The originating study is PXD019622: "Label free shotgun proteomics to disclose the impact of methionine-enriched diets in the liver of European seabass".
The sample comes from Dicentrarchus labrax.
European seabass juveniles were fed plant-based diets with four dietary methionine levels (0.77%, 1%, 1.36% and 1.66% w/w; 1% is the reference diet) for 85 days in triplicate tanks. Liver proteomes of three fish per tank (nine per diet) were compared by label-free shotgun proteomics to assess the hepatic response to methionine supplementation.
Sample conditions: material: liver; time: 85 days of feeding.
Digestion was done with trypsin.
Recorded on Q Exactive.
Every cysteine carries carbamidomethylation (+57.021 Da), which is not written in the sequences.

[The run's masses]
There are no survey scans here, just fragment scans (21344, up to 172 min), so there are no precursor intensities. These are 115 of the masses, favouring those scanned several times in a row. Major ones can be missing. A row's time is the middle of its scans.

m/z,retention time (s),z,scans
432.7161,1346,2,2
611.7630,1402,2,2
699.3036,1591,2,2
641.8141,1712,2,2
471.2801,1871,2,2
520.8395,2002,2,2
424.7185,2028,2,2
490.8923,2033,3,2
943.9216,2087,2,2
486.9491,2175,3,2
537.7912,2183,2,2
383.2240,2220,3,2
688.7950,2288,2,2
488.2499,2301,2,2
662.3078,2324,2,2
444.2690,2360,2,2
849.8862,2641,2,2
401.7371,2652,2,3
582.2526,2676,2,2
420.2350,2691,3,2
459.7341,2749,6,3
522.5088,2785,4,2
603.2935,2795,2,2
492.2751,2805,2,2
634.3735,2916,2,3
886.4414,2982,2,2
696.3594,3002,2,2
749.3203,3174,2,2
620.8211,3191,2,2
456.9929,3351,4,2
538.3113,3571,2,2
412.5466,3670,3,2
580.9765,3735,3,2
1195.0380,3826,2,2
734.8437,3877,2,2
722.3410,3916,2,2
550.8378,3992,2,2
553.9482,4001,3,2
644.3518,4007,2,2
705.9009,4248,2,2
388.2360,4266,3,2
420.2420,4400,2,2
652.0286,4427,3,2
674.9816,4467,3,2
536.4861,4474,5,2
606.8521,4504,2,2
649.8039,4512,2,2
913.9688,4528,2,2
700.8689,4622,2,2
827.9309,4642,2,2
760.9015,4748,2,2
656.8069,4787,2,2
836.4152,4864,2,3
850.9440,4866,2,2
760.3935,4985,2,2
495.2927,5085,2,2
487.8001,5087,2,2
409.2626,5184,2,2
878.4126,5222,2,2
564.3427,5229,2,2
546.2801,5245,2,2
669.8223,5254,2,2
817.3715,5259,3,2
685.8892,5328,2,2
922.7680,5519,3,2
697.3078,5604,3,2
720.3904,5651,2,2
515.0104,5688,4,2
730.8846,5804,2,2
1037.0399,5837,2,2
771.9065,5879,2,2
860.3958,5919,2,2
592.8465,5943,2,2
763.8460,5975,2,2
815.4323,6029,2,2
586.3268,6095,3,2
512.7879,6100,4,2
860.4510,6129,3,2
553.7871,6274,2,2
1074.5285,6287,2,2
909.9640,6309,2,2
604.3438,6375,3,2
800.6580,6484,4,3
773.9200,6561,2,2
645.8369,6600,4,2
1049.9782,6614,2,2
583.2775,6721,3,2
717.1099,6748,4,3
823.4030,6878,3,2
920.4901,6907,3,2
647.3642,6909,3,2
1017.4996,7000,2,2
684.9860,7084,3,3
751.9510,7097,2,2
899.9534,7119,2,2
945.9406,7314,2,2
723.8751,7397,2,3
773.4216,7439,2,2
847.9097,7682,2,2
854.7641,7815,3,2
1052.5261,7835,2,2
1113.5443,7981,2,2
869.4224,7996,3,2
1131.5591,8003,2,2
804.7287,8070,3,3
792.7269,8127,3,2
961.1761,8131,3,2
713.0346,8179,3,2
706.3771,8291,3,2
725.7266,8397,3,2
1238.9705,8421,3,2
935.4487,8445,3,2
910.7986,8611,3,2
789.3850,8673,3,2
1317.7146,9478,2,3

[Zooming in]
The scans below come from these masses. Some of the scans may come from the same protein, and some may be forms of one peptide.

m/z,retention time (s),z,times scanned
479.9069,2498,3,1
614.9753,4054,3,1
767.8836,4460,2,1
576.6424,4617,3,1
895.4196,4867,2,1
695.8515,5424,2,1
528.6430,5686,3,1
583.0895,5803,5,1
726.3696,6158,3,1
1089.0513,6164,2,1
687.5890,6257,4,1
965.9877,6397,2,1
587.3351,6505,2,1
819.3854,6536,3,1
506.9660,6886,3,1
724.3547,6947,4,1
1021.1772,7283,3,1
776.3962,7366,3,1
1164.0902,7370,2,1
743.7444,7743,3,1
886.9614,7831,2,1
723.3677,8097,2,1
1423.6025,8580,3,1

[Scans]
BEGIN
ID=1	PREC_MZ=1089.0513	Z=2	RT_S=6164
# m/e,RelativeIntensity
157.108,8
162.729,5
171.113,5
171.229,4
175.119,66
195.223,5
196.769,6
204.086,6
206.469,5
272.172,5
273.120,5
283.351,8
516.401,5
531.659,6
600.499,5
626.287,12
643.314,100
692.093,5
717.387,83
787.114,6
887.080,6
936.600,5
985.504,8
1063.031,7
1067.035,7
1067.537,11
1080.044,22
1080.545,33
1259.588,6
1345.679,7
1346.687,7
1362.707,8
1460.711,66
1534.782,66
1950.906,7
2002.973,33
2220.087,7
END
Putative IDs: {"RGTGGVDTAAVGGVFDISNLDR": "probable, 90%"}
Source protein: Creatine kinase U-type, mitochondrial (ckmt1, A0A8C4DUQ3)
Marked peaks:
157.108	y1-H2O
171.113	internal AV
175.119	y1
273.120	y2-NH3
626.287	b7-NH3
643.314	b7
717.387	y6
985.504	b11
1080.044	precursor-H2O++
1080.545	precursor-NH3++
1345.679	b15
1346.687	b15 isotope
1362.707	y13
1460.711	b16
1534.782	y15
2002.973	b21

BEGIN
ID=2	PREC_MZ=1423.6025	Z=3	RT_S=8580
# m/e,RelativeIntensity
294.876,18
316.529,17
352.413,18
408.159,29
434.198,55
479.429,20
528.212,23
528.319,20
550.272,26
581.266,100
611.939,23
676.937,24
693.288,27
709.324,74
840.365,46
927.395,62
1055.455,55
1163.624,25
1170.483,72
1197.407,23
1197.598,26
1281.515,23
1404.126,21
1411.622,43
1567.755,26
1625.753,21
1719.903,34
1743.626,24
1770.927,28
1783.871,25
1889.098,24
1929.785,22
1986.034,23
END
Putative IDs: {"EGVMEFLLANHPLDCPICDQGGECDLQDQSMQFGSDR": "probable, 90%"}
Source protein: NADH-ubiquinone oxidoreductase 75 kDa subunit, mitochondrial (A0A8C4P134)
Marked peaks:
408.159	internal MEF
434.198	y4
528.212	b5-H2O
581.266	y5
693.288	b6
709.324	y6
840.365	y7
927.395	y8
1055.455	y9
1170.483	y10
1281.515	y11-NH3
1411.622	y12

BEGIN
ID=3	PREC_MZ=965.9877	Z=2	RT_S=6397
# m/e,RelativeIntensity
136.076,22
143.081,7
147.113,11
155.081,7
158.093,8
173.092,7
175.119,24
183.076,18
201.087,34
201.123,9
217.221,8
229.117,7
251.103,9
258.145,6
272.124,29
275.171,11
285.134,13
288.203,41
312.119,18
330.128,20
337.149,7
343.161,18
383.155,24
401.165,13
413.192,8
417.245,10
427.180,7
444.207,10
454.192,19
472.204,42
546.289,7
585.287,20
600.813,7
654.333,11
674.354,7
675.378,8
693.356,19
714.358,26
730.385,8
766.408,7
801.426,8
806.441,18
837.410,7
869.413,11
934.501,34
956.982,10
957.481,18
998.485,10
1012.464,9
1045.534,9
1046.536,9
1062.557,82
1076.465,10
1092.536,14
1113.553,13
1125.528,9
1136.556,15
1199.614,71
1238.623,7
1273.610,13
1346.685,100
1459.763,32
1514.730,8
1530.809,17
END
Putative IDs: {"EAEAAIFHQQLFEELR": "secure, 99%"}
Source protein: Pyruvate kinase (pklr, A0A8C4GJQ6)
Marked peaks:
143.081	internal AA
158.093	y1-NH3
173.092	a2
175.119	y1
183.076	b2-H2O
201.087	b2
272.124	internal AEA
285.134	internal FH
288.203	y2
312.119	b3-H2O
330.128	b3
343.161	internal AEAA
383.155	b4-H2O
401.165	b4
413.192	internal FHQ
417.245	y3
444.207	a5
454.192	b5-H2O
472.204	b5
546.289	y4
585.287	b6
693.356	y5
730.385	y11++
801.426	y13++
806.441	y6
869.413	b8
934.501	y7
956.982	precursor-H2O++
957.481	precursor-NH3++
1045.534	y8-NH3
1046.536	y8-NH3 isotope
1062.557	y8
1125.528	b10
1199.614	y9
1238.623	b11
1346.685	y10
1459.763	y11
1514.730	b13
1530.809	y12

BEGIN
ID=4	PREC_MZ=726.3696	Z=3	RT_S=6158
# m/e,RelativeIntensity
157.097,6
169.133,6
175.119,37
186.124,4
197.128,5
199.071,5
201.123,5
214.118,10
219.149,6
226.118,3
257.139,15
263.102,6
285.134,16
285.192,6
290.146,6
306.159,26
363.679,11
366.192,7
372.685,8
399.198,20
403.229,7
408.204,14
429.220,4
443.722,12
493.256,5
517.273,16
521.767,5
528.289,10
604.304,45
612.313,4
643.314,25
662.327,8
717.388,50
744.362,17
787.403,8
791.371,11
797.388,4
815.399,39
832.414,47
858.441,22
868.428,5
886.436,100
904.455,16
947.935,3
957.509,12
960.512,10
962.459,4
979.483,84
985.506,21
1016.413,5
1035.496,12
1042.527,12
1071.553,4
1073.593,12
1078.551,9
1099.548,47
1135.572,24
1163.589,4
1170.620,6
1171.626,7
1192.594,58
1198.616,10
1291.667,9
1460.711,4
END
The same neutral mass as scan 1, in a different charge state and at about the same time. The peaks in common include that scan's b7, b11, b16, y1 and y6.
Putative IDs: {"RGTGGVDTAAVGGVFDISNLDR": "secure, 99%"}
Source protein: Creatine kinase U-type, mitochondrial (ckmt1, A0A8C4DUQ3)
Marked peaks:
157.097	internal GV
175.119	y1
201.123	internal IS
214.118	internal GGV
263.102	internal FD
290.146	y2
363.679	b8-H2O++
372.685	b8++
399.198	b9-H2O++
403.229	y3
408.204	b9++
429.220	b5
443.722	b10++
493.256	b11++
517.273	y4
521.767	b12++
528.289	b6
604.304	y5
643.314	b7
717.388	y6
744.362	b8
787.403	b17++
797.388	b9-H2O
815.399	b9
832.414	y7
858.441	a10
868.428	b10-H2O
886.436	b10
957.509	a11
962.459	y8-NH3
979.483	y8
985.506	b11
1042.527	b12
1071.553	a13
1078.551	y9
1099.548	b13
1135.572	y10
1170.620	a14
1171.626	a14 isotope
1192.594	y11
1198.616	b14
1291.667	y12
1460.711	b16

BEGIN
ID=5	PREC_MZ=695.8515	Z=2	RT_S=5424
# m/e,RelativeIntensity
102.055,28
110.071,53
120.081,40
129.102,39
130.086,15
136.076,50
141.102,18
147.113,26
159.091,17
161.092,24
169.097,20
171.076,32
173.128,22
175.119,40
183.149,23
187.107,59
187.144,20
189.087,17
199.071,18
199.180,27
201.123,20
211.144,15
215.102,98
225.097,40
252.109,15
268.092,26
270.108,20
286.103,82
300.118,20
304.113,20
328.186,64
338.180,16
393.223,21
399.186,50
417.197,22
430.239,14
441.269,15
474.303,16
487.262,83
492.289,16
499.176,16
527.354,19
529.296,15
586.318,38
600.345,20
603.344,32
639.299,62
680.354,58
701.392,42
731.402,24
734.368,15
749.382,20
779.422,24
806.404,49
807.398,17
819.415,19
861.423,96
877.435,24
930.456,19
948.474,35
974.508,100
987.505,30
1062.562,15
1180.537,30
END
Putative IDs: {"N(deam)TSIICTIGPASR": "secure, 99%"}
Source protein: Pyruvate kinase (pklr, A0A8C4GJQ6)
Marked peaks:
175.119	y1
189.087	a2
199.071	b2-H2O
286.103	b3-H2O
304.113	b3
399.186	b4-H2O
417.197	b4
430.239	y4
487.262	y5
600.345	y6
701.392	y7
861.423	y8
974.508	y9

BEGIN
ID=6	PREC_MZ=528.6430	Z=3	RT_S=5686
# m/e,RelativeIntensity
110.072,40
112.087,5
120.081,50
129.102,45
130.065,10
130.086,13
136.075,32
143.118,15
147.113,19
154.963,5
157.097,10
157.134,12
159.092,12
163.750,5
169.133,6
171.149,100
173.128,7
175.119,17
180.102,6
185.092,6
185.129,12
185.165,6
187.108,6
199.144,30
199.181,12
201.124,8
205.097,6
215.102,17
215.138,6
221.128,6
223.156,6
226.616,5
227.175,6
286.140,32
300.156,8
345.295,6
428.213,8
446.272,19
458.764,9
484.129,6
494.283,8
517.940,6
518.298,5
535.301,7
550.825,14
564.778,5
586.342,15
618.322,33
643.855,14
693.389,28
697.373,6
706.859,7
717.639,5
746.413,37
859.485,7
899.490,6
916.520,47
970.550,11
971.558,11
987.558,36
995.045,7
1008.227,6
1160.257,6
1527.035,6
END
Putative IDs: {"VVVDALAGLKGDLTGR": "secure, 99%"}
Source protein: Creatine kinase U-type, mitochondrial (ckmt1, A0A8C4DUQ3)
Marked peaks:
112.087	imm R-NH3
157.134	internal AL-CO
171.149	a2
175.119	y1
185.129	internal AL
187.108	internal VD-CO
199.144	b2
215.102	internal VD
215.138	internal LT
286.140	internal VDA
300.156	internal DAL
446.272	y4
458.764	y9++
494.283	y10++
550.825	y11++
586.342	y12++
618.322	y6
643.855	y13++
693.389	y14++
746.413	y7
899.490	y9-NH3
916.520	y9
987.558	y10

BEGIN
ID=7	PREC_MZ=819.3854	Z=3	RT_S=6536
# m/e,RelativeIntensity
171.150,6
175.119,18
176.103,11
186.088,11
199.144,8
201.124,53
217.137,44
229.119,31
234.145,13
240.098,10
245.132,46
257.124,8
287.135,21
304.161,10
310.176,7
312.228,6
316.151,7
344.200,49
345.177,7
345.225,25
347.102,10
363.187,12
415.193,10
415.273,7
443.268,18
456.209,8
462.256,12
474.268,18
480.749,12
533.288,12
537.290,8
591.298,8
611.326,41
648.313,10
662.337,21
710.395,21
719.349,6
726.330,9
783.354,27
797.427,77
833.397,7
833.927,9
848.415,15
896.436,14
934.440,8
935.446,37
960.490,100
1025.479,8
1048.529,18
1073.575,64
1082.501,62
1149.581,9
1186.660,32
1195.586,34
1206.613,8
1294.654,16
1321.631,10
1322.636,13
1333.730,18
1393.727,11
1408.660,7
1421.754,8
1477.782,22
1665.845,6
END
Putative IDs: {"TGQQSCEGMGSFLLYSVHEGIR": "secure, 99%"}
Source protein: Low density lipoprotein receptor-related protein 1Ab (LOC127376798, A0A8C4EJQ8)
Marked peaks:
175.119	y1
287.135	b3
345.225	y3
347.102	internal CEG
415.193	b4
474.268	y4
480.749	y8++
537.290	y9++
611.326	y5
710.395	y6
797.427	y7
960.490	y8
1073.575	y9
1186.660	y10
1333.730	y11
1477.782	y13
1665.845	y15

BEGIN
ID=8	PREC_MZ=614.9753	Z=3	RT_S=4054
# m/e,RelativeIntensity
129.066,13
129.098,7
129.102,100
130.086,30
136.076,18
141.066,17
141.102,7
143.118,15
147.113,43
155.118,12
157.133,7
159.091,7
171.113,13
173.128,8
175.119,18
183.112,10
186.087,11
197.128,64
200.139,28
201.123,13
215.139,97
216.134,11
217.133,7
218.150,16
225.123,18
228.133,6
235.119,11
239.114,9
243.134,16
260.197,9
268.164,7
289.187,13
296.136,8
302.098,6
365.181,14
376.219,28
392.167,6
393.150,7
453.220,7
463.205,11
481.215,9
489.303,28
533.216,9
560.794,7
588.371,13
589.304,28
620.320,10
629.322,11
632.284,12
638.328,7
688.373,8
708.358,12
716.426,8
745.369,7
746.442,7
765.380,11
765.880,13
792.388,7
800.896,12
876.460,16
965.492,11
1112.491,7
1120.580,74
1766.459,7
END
Putative IDs: {"ELANGTHPFCQVLSAAK": "secure, 99%"}
Source protein: NADH-ubiquinone oxidoreductase 75 kDa subunit, mitochondrial (A0A8C4P134)
Marked peaks:
129.102	y1-H2O
130.086	y1-NH3
147.113	y1
186.087	internal AN
200.139	y2-H2O
201.123	y2-NH3
215.139	a2
218.150	y2
225.123	b2-H2O
228.133	internal QV
235.119	internal HP
239.114	internal TH
243.134	b2
289.187	y3
296.136	internal GTH
376.219	y4
489.303	y5
533.216	internal PFCQ
560.794	y10++
588.371	y6
620.320	y11-H2O++
629.322	y11++
632.284	internal PFCQV
708.358	y13++
716.426	y7
745.369	internal PFCQVL
765.380	y14++
765.880	y14++ isotope
792.388	y15-NH3++
800.896	y15++
876.460	y8
1120.580	y10

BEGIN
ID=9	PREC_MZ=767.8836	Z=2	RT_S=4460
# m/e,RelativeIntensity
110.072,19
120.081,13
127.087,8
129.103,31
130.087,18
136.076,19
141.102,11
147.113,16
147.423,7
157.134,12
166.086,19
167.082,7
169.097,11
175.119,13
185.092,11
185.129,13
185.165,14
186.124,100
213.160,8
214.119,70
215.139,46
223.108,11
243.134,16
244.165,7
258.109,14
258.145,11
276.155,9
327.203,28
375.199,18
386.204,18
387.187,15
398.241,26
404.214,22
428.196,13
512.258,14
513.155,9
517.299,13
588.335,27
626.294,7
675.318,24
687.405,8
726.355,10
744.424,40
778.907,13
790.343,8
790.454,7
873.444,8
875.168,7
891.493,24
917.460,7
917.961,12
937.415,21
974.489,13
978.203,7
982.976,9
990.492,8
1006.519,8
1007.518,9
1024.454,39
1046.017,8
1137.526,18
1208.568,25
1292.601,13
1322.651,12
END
Putative IDs: {"NVIALSFDYHGGGGK": "secure, 99%"}
Source protein: Low density lipoprotein receptor-related protein 1Ab (LOC127376798, A0A8C4EJQ8)
Marked peaks:
110.072	imm H
120.081	imm F
129.103	y1-H2O
130.087	y1-NH3
136.076	imm Y
147.113	y1
157.134	internal IA-CO
185.129	internal IA
185.165	internal VI-CO
186.124	a2
213.160	internal VI
214.119	b2
327.203	b3
375.199	y5
398.241	b4
512.258	y6
675.318	y7
790.343	y8
937.415	y9
1024.454	y10
1137.526	y11
1208.568	y12
Apparently also in the isolation window: IEDGNDFGVAIQEK (2+, m/z 767.87): b2 243.134, y2 276.155, y3 404.214, y4 517.299, y5 588.335, y6 687.405, y7 744.424, y8 891.493, y9 1006.519

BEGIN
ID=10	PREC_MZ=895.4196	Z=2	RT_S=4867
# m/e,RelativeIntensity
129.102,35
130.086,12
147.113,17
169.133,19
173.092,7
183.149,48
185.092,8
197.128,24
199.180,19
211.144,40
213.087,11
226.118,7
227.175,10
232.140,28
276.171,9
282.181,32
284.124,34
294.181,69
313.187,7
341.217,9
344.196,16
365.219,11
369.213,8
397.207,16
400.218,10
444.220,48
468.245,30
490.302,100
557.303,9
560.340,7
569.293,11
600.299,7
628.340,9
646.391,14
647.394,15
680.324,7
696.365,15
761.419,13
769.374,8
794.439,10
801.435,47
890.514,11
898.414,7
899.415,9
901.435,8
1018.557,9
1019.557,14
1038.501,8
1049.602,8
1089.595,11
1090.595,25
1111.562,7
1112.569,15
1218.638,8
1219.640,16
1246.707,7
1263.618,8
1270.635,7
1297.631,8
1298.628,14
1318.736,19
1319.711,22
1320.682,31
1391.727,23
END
Putative IDs: {"VNNGGCSSLCLAIPDGR": "probable, 90%"}
Source protein: Low density lipoprotein receptor-related protein 1Ab (LOC127376798, A0A8C4EJQ8)
Marked peaks:
232.140	y2
444.220	y4
557.303	y5
628.340	y6
Apparently also in the isolation window: ADPLATEAEKDGVPVFK (2+, m/z 893.96): y1 147.113, b3 284.124, y2 294.181, b4 397.207, b5 468.245, y4 490.302, b6 569.293, y6 646.391, y7 761.419, b8 769.374, b9 898.414, y9 1018.557, y10 1089.595, y11 1218.638, b13 1297.631

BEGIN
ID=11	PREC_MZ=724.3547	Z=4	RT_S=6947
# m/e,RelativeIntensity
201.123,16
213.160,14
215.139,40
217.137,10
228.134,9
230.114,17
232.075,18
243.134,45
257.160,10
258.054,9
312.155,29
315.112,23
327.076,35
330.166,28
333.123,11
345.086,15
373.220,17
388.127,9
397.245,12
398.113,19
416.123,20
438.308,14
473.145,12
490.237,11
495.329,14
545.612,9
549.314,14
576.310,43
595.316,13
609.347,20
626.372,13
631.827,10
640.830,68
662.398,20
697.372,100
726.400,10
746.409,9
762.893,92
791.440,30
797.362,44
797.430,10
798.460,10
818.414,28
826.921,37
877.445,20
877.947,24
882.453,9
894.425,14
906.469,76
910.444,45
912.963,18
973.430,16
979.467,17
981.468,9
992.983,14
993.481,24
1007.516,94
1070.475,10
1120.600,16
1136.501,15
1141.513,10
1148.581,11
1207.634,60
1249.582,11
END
Putative IDs: {"CN(-nh3)SAGKPVICATQMLESMVAHPRPTR": "favoured, 75%"}
Source protein: Pyruvate kinase (pklr, A0A8C4GJQ6), if the peptide is right
Marked peaks:
213.160	internal VI
215.139	internal LE-CO
230.114	internal TQ
232.075	internal CA
243.134	internal LE
257.160	internal AGK
258.054	b2
312.155	internal LES-H2O
315.112	internal CAT-H2O
327.076	b3-H2O
330.166	internal LES
333.123	internal CAT
345.086	b3
373.220	y3
388.127	a4
398.113	b4-H2O
416.123	b4
438.308	internal KPVI
473.145	b5
576.310	y10++
609.347	y5-NH3
626.372	y5
631.827	y11-H2O++
640.830	y11++
697.372	y12++
746.409	y6-NH3
762.893	y13++
797.362	b8
818.414	y14-NH3++
826.921	y14++
877.445	y15++
877.947	y15++ isotope
882.453	a9
910.444	b9
912.963	y16++
992.983	y17++
993.481	y17++ isotope
1070.475	b10
1141.513	b11

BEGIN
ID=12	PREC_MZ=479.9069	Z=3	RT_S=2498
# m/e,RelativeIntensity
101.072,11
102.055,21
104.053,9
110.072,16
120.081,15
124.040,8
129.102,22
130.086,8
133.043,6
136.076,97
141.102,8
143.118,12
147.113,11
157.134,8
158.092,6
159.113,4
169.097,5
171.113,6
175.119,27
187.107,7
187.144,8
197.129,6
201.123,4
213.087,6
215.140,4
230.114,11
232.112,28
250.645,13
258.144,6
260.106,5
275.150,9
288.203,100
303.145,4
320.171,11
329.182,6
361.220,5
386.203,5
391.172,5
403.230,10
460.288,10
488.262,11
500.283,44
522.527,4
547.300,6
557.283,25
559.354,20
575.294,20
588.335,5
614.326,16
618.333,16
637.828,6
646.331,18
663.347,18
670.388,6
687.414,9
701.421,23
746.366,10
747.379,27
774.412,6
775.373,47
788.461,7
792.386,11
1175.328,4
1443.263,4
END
Putative IDs: {"RYPASAEYPDLR": "secure, 99%"}
Source protein: Creatine kinase U-type, mitochondrial (ckmt1, A0A8C4DUQ3)
Marked peaks:
102.055	imm E
136.076	imm Y
141.102	internal PA-CO
158.092	y1-NH3
169.097	internal PA
175.119	y1
213.087	internal PD
230.114	internal ASA
250.645	y4++
288.203	y2
303.145	b2-NH3
320.171	b2
386.203	y3-NH3
403.230	y3
488.262	b4
500.283	y4
547.300	a5
557.283	b5-H2O
575.294	b5
618.333	a6
646.331	b6
663.347	y5
747.379	a7
775.373	b7
792.386	y6

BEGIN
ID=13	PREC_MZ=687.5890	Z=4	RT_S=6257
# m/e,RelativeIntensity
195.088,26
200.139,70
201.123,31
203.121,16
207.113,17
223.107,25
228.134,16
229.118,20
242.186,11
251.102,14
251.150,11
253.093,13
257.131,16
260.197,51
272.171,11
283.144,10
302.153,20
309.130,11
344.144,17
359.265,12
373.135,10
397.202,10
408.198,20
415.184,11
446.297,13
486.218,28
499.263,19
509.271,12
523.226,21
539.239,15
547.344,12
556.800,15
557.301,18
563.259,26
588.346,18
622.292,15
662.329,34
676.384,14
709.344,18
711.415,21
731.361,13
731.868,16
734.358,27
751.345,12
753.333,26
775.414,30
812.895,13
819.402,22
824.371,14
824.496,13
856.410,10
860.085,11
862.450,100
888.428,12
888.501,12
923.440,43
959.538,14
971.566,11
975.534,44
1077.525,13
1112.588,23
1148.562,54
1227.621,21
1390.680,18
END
Putative IDs: {"VAMVGHNVDLSYAYDHLGEETSVLK": "secure, 99%"}
Source protein: NADH-ubiquinone oxidoreductase 75 kDa subunit, mitochondrial (A0A8C4P134)
Marked peaks:
242.186	y2-H2O
260.197	y2
302.153	b3
309.130	internal GHN
359.265	y3
408.198	internal VGHN
446.297	y4
547.344	y5
556.800	y10++
557.301	y10++ isotope
676.384	y6
709.344	b7
731.361	y13++
731.868	y13++ isotope
812.895	y14++
856.410	y15++
862.450	y8
923.440	b9
975.534	y9
1112.588	y10
1227.621	y11
1390.680	y12

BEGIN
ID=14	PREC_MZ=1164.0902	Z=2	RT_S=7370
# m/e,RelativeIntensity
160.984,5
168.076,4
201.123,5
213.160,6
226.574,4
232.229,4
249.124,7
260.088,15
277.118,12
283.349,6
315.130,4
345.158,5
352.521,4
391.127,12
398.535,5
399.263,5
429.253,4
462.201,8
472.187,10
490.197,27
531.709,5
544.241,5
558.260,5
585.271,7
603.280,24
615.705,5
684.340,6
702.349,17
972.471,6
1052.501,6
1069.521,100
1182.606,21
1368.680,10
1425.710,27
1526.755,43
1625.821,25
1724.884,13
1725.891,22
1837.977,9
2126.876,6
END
Putative IDs: {"SGDMVIVVTGWIPGSGHTNIMR": "secure, 99%"}
Source protein: Pyruvate kinase (pklr, A0A8C4GJQ6)
Marked peaks:
201.123	internal VT
213.160	internal VI
260.088	b3
345.158	internal TGW
391.127	b4
462.201	a5
472.187	b5-H2O
490.197	b5
585.271	b6-H2O
603.280	b6
684.340	b7-H2O
702.349	b7
972.471	y9
1052.501	y10-NH3
1069.521	y10
1182.606	y11
1368.680	y12
1425.710	y13
1526.755	y14
1625.821	y15
1724.884	y16
1725.891	y16 isotope
1837.977	y17

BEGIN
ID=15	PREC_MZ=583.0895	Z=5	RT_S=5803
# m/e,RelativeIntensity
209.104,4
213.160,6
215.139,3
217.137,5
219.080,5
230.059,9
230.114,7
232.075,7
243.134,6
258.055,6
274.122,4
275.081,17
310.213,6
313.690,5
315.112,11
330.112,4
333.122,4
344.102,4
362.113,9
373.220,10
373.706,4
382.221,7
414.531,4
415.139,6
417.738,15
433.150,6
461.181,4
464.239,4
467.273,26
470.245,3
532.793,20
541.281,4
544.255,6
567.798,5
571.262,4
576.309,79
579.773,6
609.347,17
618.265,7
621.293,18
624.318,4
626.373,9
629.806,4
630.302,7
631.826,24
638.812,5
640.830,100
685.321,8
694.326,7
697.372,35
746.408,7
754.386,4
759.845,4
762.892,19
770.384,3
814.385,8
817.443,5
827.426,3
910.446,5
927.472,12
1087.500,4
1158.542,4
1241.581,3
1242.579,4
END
Putative IDs: {"CNSAGKPVICATQMLESMVAHPRPTR": "secure, 99%"}
Source protein: Pyruvate kinase (pklr, A0A8C4GJQ6)
Marked peaks:
209.104	internal AH
213.160	internal VI
215.139	internal LE-CO
219.080	internal SM
230.114	internal TQ
232.075	internal CA
243.134	internal LE
258.055	b2-NH3
274.122	internal IC
275.081	b2
310.213	internal PVI
313.690	y5++
315.112	internal CAT-H2O
333.122	internal CAT
344.102	b3-H2O
362.113	b3
373.220	y3
373.706	y6-NH3++
382.221	y6++
415.139	b4-H2O
417.738	y7++
433.150	b4
461.181	internal CATQ
464.239	b9++
467.273	y8++
470.245	internal PVIC
532.793	y9++
541.281	internal PVICA
544.255	b10++
567.798	y10-NH3++
571.262	b11-NH3++
576.309	y10++
579.773	b11++
609.347	y5-NH3
618.265	b6
621.293	b12-H2O++
626.373	y5
630.302	b12++
631.826	y11-H2O++
640.830	y11++
685.321	b13-H2O++
694.326	b13++
697.372	y12++
746.408	y6-NH3
754.386	y13-NH3++
759.845	b14++
762.892	y13++
814.385	b8
817.443	y7-NH3
910.446	b9-NH3
927.472	b9
1087.500	b10
1158.542	b11
1241.581	b12-H2O
1242.579	b12-H2O isotope

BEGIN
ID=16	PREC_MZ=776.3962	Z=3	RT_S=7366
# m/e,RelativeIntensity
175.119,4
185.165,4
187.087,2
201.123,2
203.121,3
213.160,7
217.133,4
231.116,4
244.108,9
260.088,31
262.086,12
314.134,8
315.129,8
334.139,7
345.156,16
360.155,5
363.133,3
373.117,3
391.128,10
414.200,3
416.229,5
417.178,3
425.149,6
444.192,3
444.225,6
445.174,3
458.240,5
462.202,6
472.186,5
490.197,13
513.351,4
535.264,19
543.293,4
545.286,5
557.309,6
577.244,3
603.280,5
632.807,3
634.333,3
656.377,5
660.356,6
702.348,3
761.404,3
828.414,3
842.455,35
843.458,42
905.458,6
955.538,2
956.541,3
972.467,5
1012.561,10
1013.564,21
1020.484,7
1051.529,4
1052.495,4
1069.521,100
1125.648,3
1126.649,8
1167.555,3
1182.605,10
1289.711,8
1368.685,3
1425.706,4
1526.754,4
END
The same neutral mass as scan 14, in a different charge state and at about the same time. The peaks in common include scan 14's b6, b7, y9, y10, y11, y12, y13 and y14.
Putative IDs: {"SGDMVIVVTGWIPGSGHTNIMR": "secure, 99%"}
Source protein: Pyruvate kinase (pklr, A0A8C4GJQ6)
Marked peaks:
175.119	y1
185.165	internal VI-CO
201.123	internal VT
203.121	internal MV-CO
213.160	internal VI
231.116	internal MV
244.108	internal GW
260.088	b3
345.156	internal TGW
363.133	a4
373.117	b4-H2O
391.128	b4
444.225	internal VTGW
458.240	internal TGWI
462.202	a5
472.186	b5-H2O
490.197	b5
535.264	y10++
603.280	b6
634.333	y5
702.348	b7
828.414	y7
972.467	y9
1052.495	y10-NH3
1069.521	y10
1182.605	y11
1368.685	y12
1425.706	y13
1526.754	y14
Apparently also in the isolation window: TCYLGLPSLPCLR (2+, m/z 775.40): b2 262.086, b3 425.149, y4 545.286, y7 842.455, y8 955.538, y9 1012.561, y10 1125.648

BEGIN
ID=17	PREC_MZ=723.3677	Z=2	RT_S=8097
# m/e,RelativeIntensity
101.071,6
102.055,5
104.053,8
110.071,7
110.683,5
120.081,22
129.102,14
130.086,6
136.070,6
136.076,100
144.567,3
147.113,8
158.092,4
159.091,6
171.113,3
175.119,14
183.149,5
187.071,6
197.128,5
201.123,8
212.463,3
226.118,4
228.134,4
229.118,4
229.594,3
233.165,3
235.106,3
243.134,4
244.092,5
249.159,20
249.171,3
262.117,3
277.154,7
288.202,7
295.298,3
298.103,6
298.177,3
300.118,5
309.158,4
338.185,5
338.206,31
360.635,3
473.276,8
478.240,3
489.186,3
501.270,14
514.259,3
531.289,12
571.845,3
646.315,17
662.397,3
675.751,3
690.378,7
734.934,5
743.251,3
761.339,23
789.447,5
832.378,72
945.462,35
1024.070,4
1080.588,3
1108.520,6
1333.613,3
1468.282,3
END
Putative IDs: {"(pyro)-QILYIADDNEIR": "secure, 99%"}
Source protein: Low density lipoprotein receptor-related protein 1Ab (LOC127376798, A0A8C4EJQ8)
Marked peaks:
101.071	imm Q
102.055	imm E
136.076	imm Y
158.092	y1-NH3
175.119	y1
187.071	internal AD
197.128	a2
243.134	internal EI
244.092	internal NE
249.159	internal LY-CO
277.154	internal LY
288.202	y2
338.206	b3
473.276	a4
501.270	b4
514.259	y4-NH3
531.289	y4
646.315	y5
761.339	y6
832.378	y7
945.462	y8
1108.520	y9

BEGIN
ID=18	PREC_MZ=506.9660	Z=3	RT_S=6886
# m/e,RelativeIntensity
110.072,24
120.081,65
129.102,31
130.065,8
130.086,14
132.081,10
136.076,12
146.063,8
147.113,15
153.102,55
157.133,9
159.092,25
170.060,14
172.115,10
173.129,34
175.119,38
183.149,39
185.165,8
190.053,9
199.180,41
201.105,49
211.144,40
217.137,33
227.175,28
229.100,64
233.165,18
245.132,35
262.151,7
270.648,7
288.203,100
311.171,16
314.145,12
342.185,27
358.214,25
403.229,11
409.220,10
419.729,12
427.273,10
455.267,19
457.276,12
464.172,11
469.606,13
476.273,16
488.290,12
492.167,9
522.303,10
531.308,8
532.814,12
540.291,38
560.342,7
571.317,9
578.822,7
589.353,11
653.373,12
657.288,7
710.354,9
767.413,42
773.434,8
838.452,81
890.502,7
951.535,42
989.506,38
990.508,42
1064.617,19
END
Putative IDs: {"LPMLLIANLHDIR": "secure, 99%"}
Source protein: Low density lipoprotein receptor-related protein 1Ab (LOC127376798, A0A8C4EJQ8)
Marked peaks:
110.072	imm H
175.119	y1
183.149	a2
211.144	b2
270.648	y4++
288.203	y2
342.185	b3
358.214	internal MLL
403.229	y3
419.729	y7++
427.273	a4
455.267	b4
476.273	y8++
532.814	y9++
540.291	y4
589.353	y10++
653.373	y5
767.413	y6
838.452	y7
951.535	y8
1064.617	y9

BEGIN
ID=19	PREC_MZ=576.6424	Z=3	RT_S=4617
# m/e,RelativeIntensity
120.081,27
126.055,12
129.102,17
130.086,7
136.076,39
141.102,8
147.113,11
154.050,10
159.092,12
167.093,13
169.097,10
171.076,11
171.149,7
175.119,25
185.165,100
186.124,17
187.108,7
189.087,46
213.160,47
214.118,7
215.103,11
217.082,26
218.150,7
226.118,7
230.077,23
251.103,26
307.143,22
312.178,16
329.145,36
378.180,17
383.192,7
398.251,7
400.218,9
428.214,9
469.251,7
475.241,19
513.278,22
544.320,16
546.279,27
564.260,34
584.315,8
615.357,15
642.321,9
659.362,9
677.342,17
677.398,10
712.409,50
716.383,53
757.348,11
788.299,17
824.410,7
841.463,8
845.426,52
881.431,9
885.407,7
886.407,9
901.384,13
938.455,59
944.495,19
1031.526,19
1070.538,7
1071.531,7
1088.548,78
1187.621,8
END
Putative IDs: {"IVVDNVGSVEGLAYHR": "secure, 99%"}
Source protein: Low density lipoprotein receptor-related protein 1Ab (LOC127376798, A0A8C4EJQ8)
Marked peaks:
136.076	imm Y
169.097	internal SV-H2O
175.119	y1
185.165	a2
186.124	internal NV-CO
187.108	internal SV
213.160	b2
214.118	internal NV
215.103	internal VD
230.077	internal DN
312.178	y2
329.145	internal VDN
428.214	internal VVDN
475.241	y3
546.279	y4
659.362	y5
716.383	y6
845.426	y7
944.495	y8
1031.526	y9
1070.538	y10-H2O
1071.531	y10-NH3
1088.548	y10
1187.621	y11

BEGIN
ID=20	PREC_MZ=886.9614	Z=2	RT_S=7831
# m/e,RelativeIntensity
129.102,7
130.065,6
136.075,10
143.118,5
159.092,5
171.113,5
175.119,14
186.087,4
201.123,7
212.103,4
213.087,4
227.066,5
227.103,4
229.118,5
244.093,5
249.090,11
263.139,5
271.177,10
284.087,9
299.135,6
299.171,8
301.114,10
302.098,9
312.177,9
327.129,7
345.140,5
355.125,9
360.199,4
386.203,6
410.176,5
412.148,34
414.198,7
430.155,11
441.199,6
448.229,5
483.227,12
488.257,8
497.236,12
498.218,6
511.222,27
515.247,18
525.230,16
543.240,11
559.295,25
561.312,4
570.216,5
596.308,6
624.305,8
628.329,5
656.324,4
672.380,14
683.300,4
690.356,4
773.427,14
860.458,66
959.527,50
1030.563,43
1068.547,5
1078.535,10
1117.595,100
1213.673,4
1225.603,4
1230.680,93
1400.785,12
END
Putative IDs: {"EDGAGILSAVSTIAQNAR": "secure, 99%"}
Source protein: NADH-ubiquinone oxidoreductase 75 kDa subunit, mitochondrial (A0A8C4P134)
Marked peaks:
143.118	internal GI-CO
171.113	internal GI
175.119	y1
186.087	internal NA
201.123	internal LS
227.066	b2-H2O
244.093	internal DGA
284.087	b3-H2O
299.171	internal GAGI
301.114	internal DGAG
302.098	b3
355.125	b4-H2O
360.199	y3
412.148	b5-H2O
430.155	b5
488.257	y4
515.247	a6
525.230	b6-H2O
543.240	b6
559.295	y5
628.329	a7
656.324	b7
672.380	y6
773.427	y7
860.458	y8
959.527	y9
1030.563	y10
1117.595	y11
1230.680	y12
1400.785	y14

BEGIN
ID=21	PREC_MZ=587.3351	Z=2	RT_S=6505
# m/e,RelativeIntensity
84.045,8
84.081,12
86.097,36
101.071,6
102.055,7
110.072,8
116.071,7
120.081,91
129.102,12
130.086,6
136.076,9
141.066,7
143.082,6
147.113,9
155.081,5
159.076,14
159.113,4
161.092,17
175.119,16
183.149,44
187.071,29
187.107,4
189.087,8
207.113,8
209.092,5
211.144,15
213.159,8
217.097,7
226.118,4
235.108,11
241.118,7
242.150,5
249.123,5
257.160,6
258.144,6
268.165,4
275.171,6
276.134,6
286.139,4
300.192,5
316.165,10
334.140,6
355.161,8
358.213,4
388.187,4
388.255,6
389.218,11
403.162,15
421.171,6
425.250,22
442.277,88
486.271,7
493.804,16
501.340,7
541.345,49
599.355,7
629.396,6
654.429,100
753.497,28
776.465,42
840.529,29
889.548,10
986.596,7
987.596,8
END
Putative IDs: {"GEFSVLVPGLR": "secure, 99%"}
Source protein: Low density lipoprotein receptor-related protein 1Ab (LOC127376798, A0A8C4EJQ8)
Marked peaks:
84.045	imm E-H2O
86.097	imm L/I
102.055	imm E
120.081	imm F
155.081	internal PG
159.076	a2
159.113	internal SV-CO
175.119	y1
187.071	b2
187.107	internal SV
207.113	internal FS-CO
213.159	internal VL
217.097	internal FS-H2O
235.108	internal FS
268.165	internal PGL
300.192	internal SVL
334.140	b3
403.162	b4-H2O
421.171	b4
425.250	y4-NH3
442.277	y4
541.345	y5
654.429	y6
753.497	y7
840.529	y8
987.596	y9

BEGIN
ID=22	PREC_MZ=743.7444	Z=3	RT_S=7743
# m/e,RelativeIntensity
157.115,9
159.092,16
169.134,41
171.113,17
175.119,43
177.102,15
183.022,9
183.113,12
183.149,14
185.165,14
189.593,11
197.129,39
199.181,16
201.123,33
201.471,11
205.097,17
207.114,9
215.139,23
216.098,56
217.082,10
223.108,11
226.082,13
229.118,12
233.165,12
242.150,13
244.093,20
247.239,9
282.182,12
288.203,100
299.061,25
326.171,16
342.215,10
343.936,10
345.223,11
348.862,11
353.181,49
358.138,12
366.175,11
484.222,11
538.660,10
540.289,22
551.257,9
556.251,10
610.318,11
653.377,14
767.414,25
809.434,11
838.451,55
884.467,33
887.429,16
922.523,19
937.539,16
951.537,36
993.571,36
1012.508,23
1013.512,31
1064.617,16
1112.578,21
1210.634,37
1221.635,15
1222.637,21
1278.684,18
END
Against scan 18, the neutral mass is about 710.34 Da heavier. The peaks in common include scan 18's y1, y2, y4, y5, y6, y7, y8 and y9.
Putative IDs: {"NEPVDRLPMLLIANLHDIR": "secure, 99%"}
Source protein: Low density lipoprotein receptor-related protein 1Ab (LOC127376798, A0A8C4EJQ8)
Marked peaks:
175.119	y1
216.098	a2
226.082	b2-H2O
244.093	b2
288.203	y2
326.171	internal EPV
366.175	internal LHD
540.289	y4
653.377	y5
767.414	y6
838.451	y7
951.537	y8
993.571	y17++
1064.617	y9
1278.684	b11

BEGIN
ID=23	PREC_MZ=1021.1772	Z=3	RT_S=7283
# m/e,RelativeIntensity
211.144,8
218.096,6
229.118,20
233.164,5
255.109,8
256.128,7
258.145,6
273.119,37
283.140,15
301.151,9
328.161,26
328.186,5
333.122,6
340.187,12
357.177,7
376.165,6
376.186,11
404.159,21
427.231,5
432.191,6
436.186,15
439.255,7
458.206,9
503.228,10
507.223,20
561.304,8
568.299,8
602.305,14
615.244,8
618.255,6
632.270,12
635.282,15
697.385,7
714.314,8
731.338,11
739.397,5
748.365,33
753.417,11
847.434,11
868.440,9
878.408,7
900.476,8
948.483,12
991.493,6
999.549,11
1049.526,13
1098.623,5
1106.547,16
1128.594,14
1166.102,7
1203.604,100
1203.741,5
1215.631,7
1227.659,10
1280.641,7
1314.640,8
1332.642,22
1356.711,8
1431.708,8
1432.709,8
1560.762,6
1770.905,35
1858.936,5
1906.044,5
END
Putative IDs: {"ASNMVEVFIDGKPLEVEPGTTVLQACEK": "secure, 99%"}
Source protein: NADH-ubiquinone oxidoreductase 75 kDa subunit, mitochondrial (A0A8C4P134)
Marked peaks:
211.144	internal PL
229.118	internal VE
255.109	b3-H2O
256.128	internal PGT
258.145	y2-H2O
273.119	b3
301.151	internal DGK
328.186	internal VEV
333.122	internal SNM
340.187	internal PLE
357.177	internal PGTT
376.165	a4
376.186	internal EVF
404.159	b4
432.191	internal SNMV
436.186	y3
439.255	internal PLEV
503.228	b5
507.223	y4
568.299	internal PLEVE
602.305	y11++
615.244	b6-NH3
618.255	y5-NH3
632.270	b6
635.282	y5
714.314	b7-NH3
731.338	b7
748.365	y6
847.434	y7
878.408	b8
948.483	y8
991.493	b9
1049.526	y9
1106.547	y10
1166.102	y21++
1203.604	y11
1215.631	y22++
1314.640	y12-H2O
1332.642	y12
1431.708	y13
1432.709	y13 isotope
1560.762	y14
1770.905	y16
1858.936	b17

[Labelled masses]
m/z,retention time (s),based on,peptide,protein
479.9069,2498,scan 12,RYPASAEYPDLR,ckmt1
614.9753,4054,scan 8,ELANGTHPFCQVLSAAK,"NADH-ubiquinone oxidoreductase 75 kDa subunit, mitochondrial (A0A8C4P134)"
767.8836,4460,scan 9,NVIALSFDYHGGGGK,Low density lipoprotein receptor-related protein 1Ab (A0A8C4EJQ8)
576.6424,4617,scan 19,IVVDNVGSVEGLAYHR,Low density lipoprotein receptor-related protein 1Ab (A0A8C4EJQ8)
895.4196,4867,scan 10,VNNGGCSSLCLAIPDGR,Low density lipoprotein receptor-related protein 1Ab (A0A8C4EJQ8)
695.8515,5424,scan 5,N(deam)TSIICTIGPASR,pklr
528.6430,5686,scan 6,VVVDALAGLKGDLTGR,ckmt1
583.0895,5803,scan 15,CNSAGKPVICATQMLESMVAHPRPTR,pklr
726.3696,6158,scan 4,RGTGGVDTAAVGGVFDISNLDR,ckmt1
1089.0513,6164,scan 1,RGTGGVDTAAVGGVFDISNLDR,ckmt1
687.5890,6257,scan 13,VAMVGHNVDLSYAYDHLGEETSVLK,"NADH-ubiquinone oxidoreductase 75 kDa subunit, mitochondrial (A0A8C4P134)"
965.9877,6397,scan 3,EAEAAIFHQQLFEELR,pklr
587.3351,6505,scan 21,GEFSVLVPGLR,Low density lipoprotein receptor-related protein 1Ab (A0A8C4EJQ8)
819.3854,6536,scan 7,TGQQSCEGMGSFLLYSVHEGIR,Low density lipoprotein receptor-related protein 1Ab (A0A8C4EJQ8)
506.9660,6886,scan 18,LPMLLIANLHDIR,Low density lipoprotein receptor-related protein 1Ab (A0A8C4EJQ8)
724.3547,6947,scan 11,CN(-nh3)SAGKPVICATQMLESMVAHPRPTR (uncertain),"pklr, if the peptide is right"
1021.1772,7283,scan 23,ASNMVEVFIDGKPLEVEPGTTVLQACEK,"NADH-ubiquinone oxidoreductase 75 kDa subunit, mitochondrial (A0A8C4P134)"
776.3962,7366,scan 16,SGDMVIVVTGWIPGSGHTNIMR,pklr
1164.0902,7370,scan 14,SGDMVIVVTGWIPGSGHTNIMR,pklr
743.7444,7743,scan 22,NEPVDRLPMLLIANLHDIR,Low density lipoprotein receptor-related protein 1Ab (A0A8C4EJQ8)
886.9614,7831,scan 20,EDGAGILSAVSTIAQNAR,"NADH-ubiquinone oxidoreductase 75 kDa subunit, mitochondrial (A0A8C4P134)"
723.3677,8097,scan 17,(pyro)-QILYIADDNEIR,Low density lipoprotein receptor-related protein 1Ab (A0A8C4EJQ8)
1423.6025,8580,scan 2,EGVMEFLLANHPLDCPICDQGGECDLQDQSMQFGSDR,"NADH-ubiquinone oxidoreductase 75 kDa subunit, mitochondrial (A0A8C4P134)"

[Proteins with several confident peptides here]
- Scans 1, 4, 6 and 12: 3 peptides of Creatine kinase U-type, mitochondrial (ckmt1, A0A8C4DUQ3). These scans cover residues 79-90, 223-238 and 386-407 of its 449 residues.
- Scans 2, 8, 13, 20 and 23: 5 peptides of NADH-ubiquinone oxidoreductase 75 kDa subunit, mitochondrial (A0A8C4P134). These scans cover residues 32-59, 131-167, 446-487 and 501-518 of its 745 residues.
- Scans 3, 5, 14, 15 and 16: 4 peptides of Pyruvate kinase (pklr, A0A8C4GJQ6). These scans cover residues 89-101, 363-388, 430-445 and 551-572 of its 577 residues. Scan 11 may belong here too.
- Scans 7, 9, 10, 17, 18, 19, 21 and 22: 8 peptides of Low density lipoprotein receptor-related protein 1Ab (LOC127376798, A0A8C4EJQ8). These scans cover residues 200-218, 811-827, 1288-1298, 1880-1901, 2234-2248, 2275-2290 and 3871-3882 of its 4566 residues.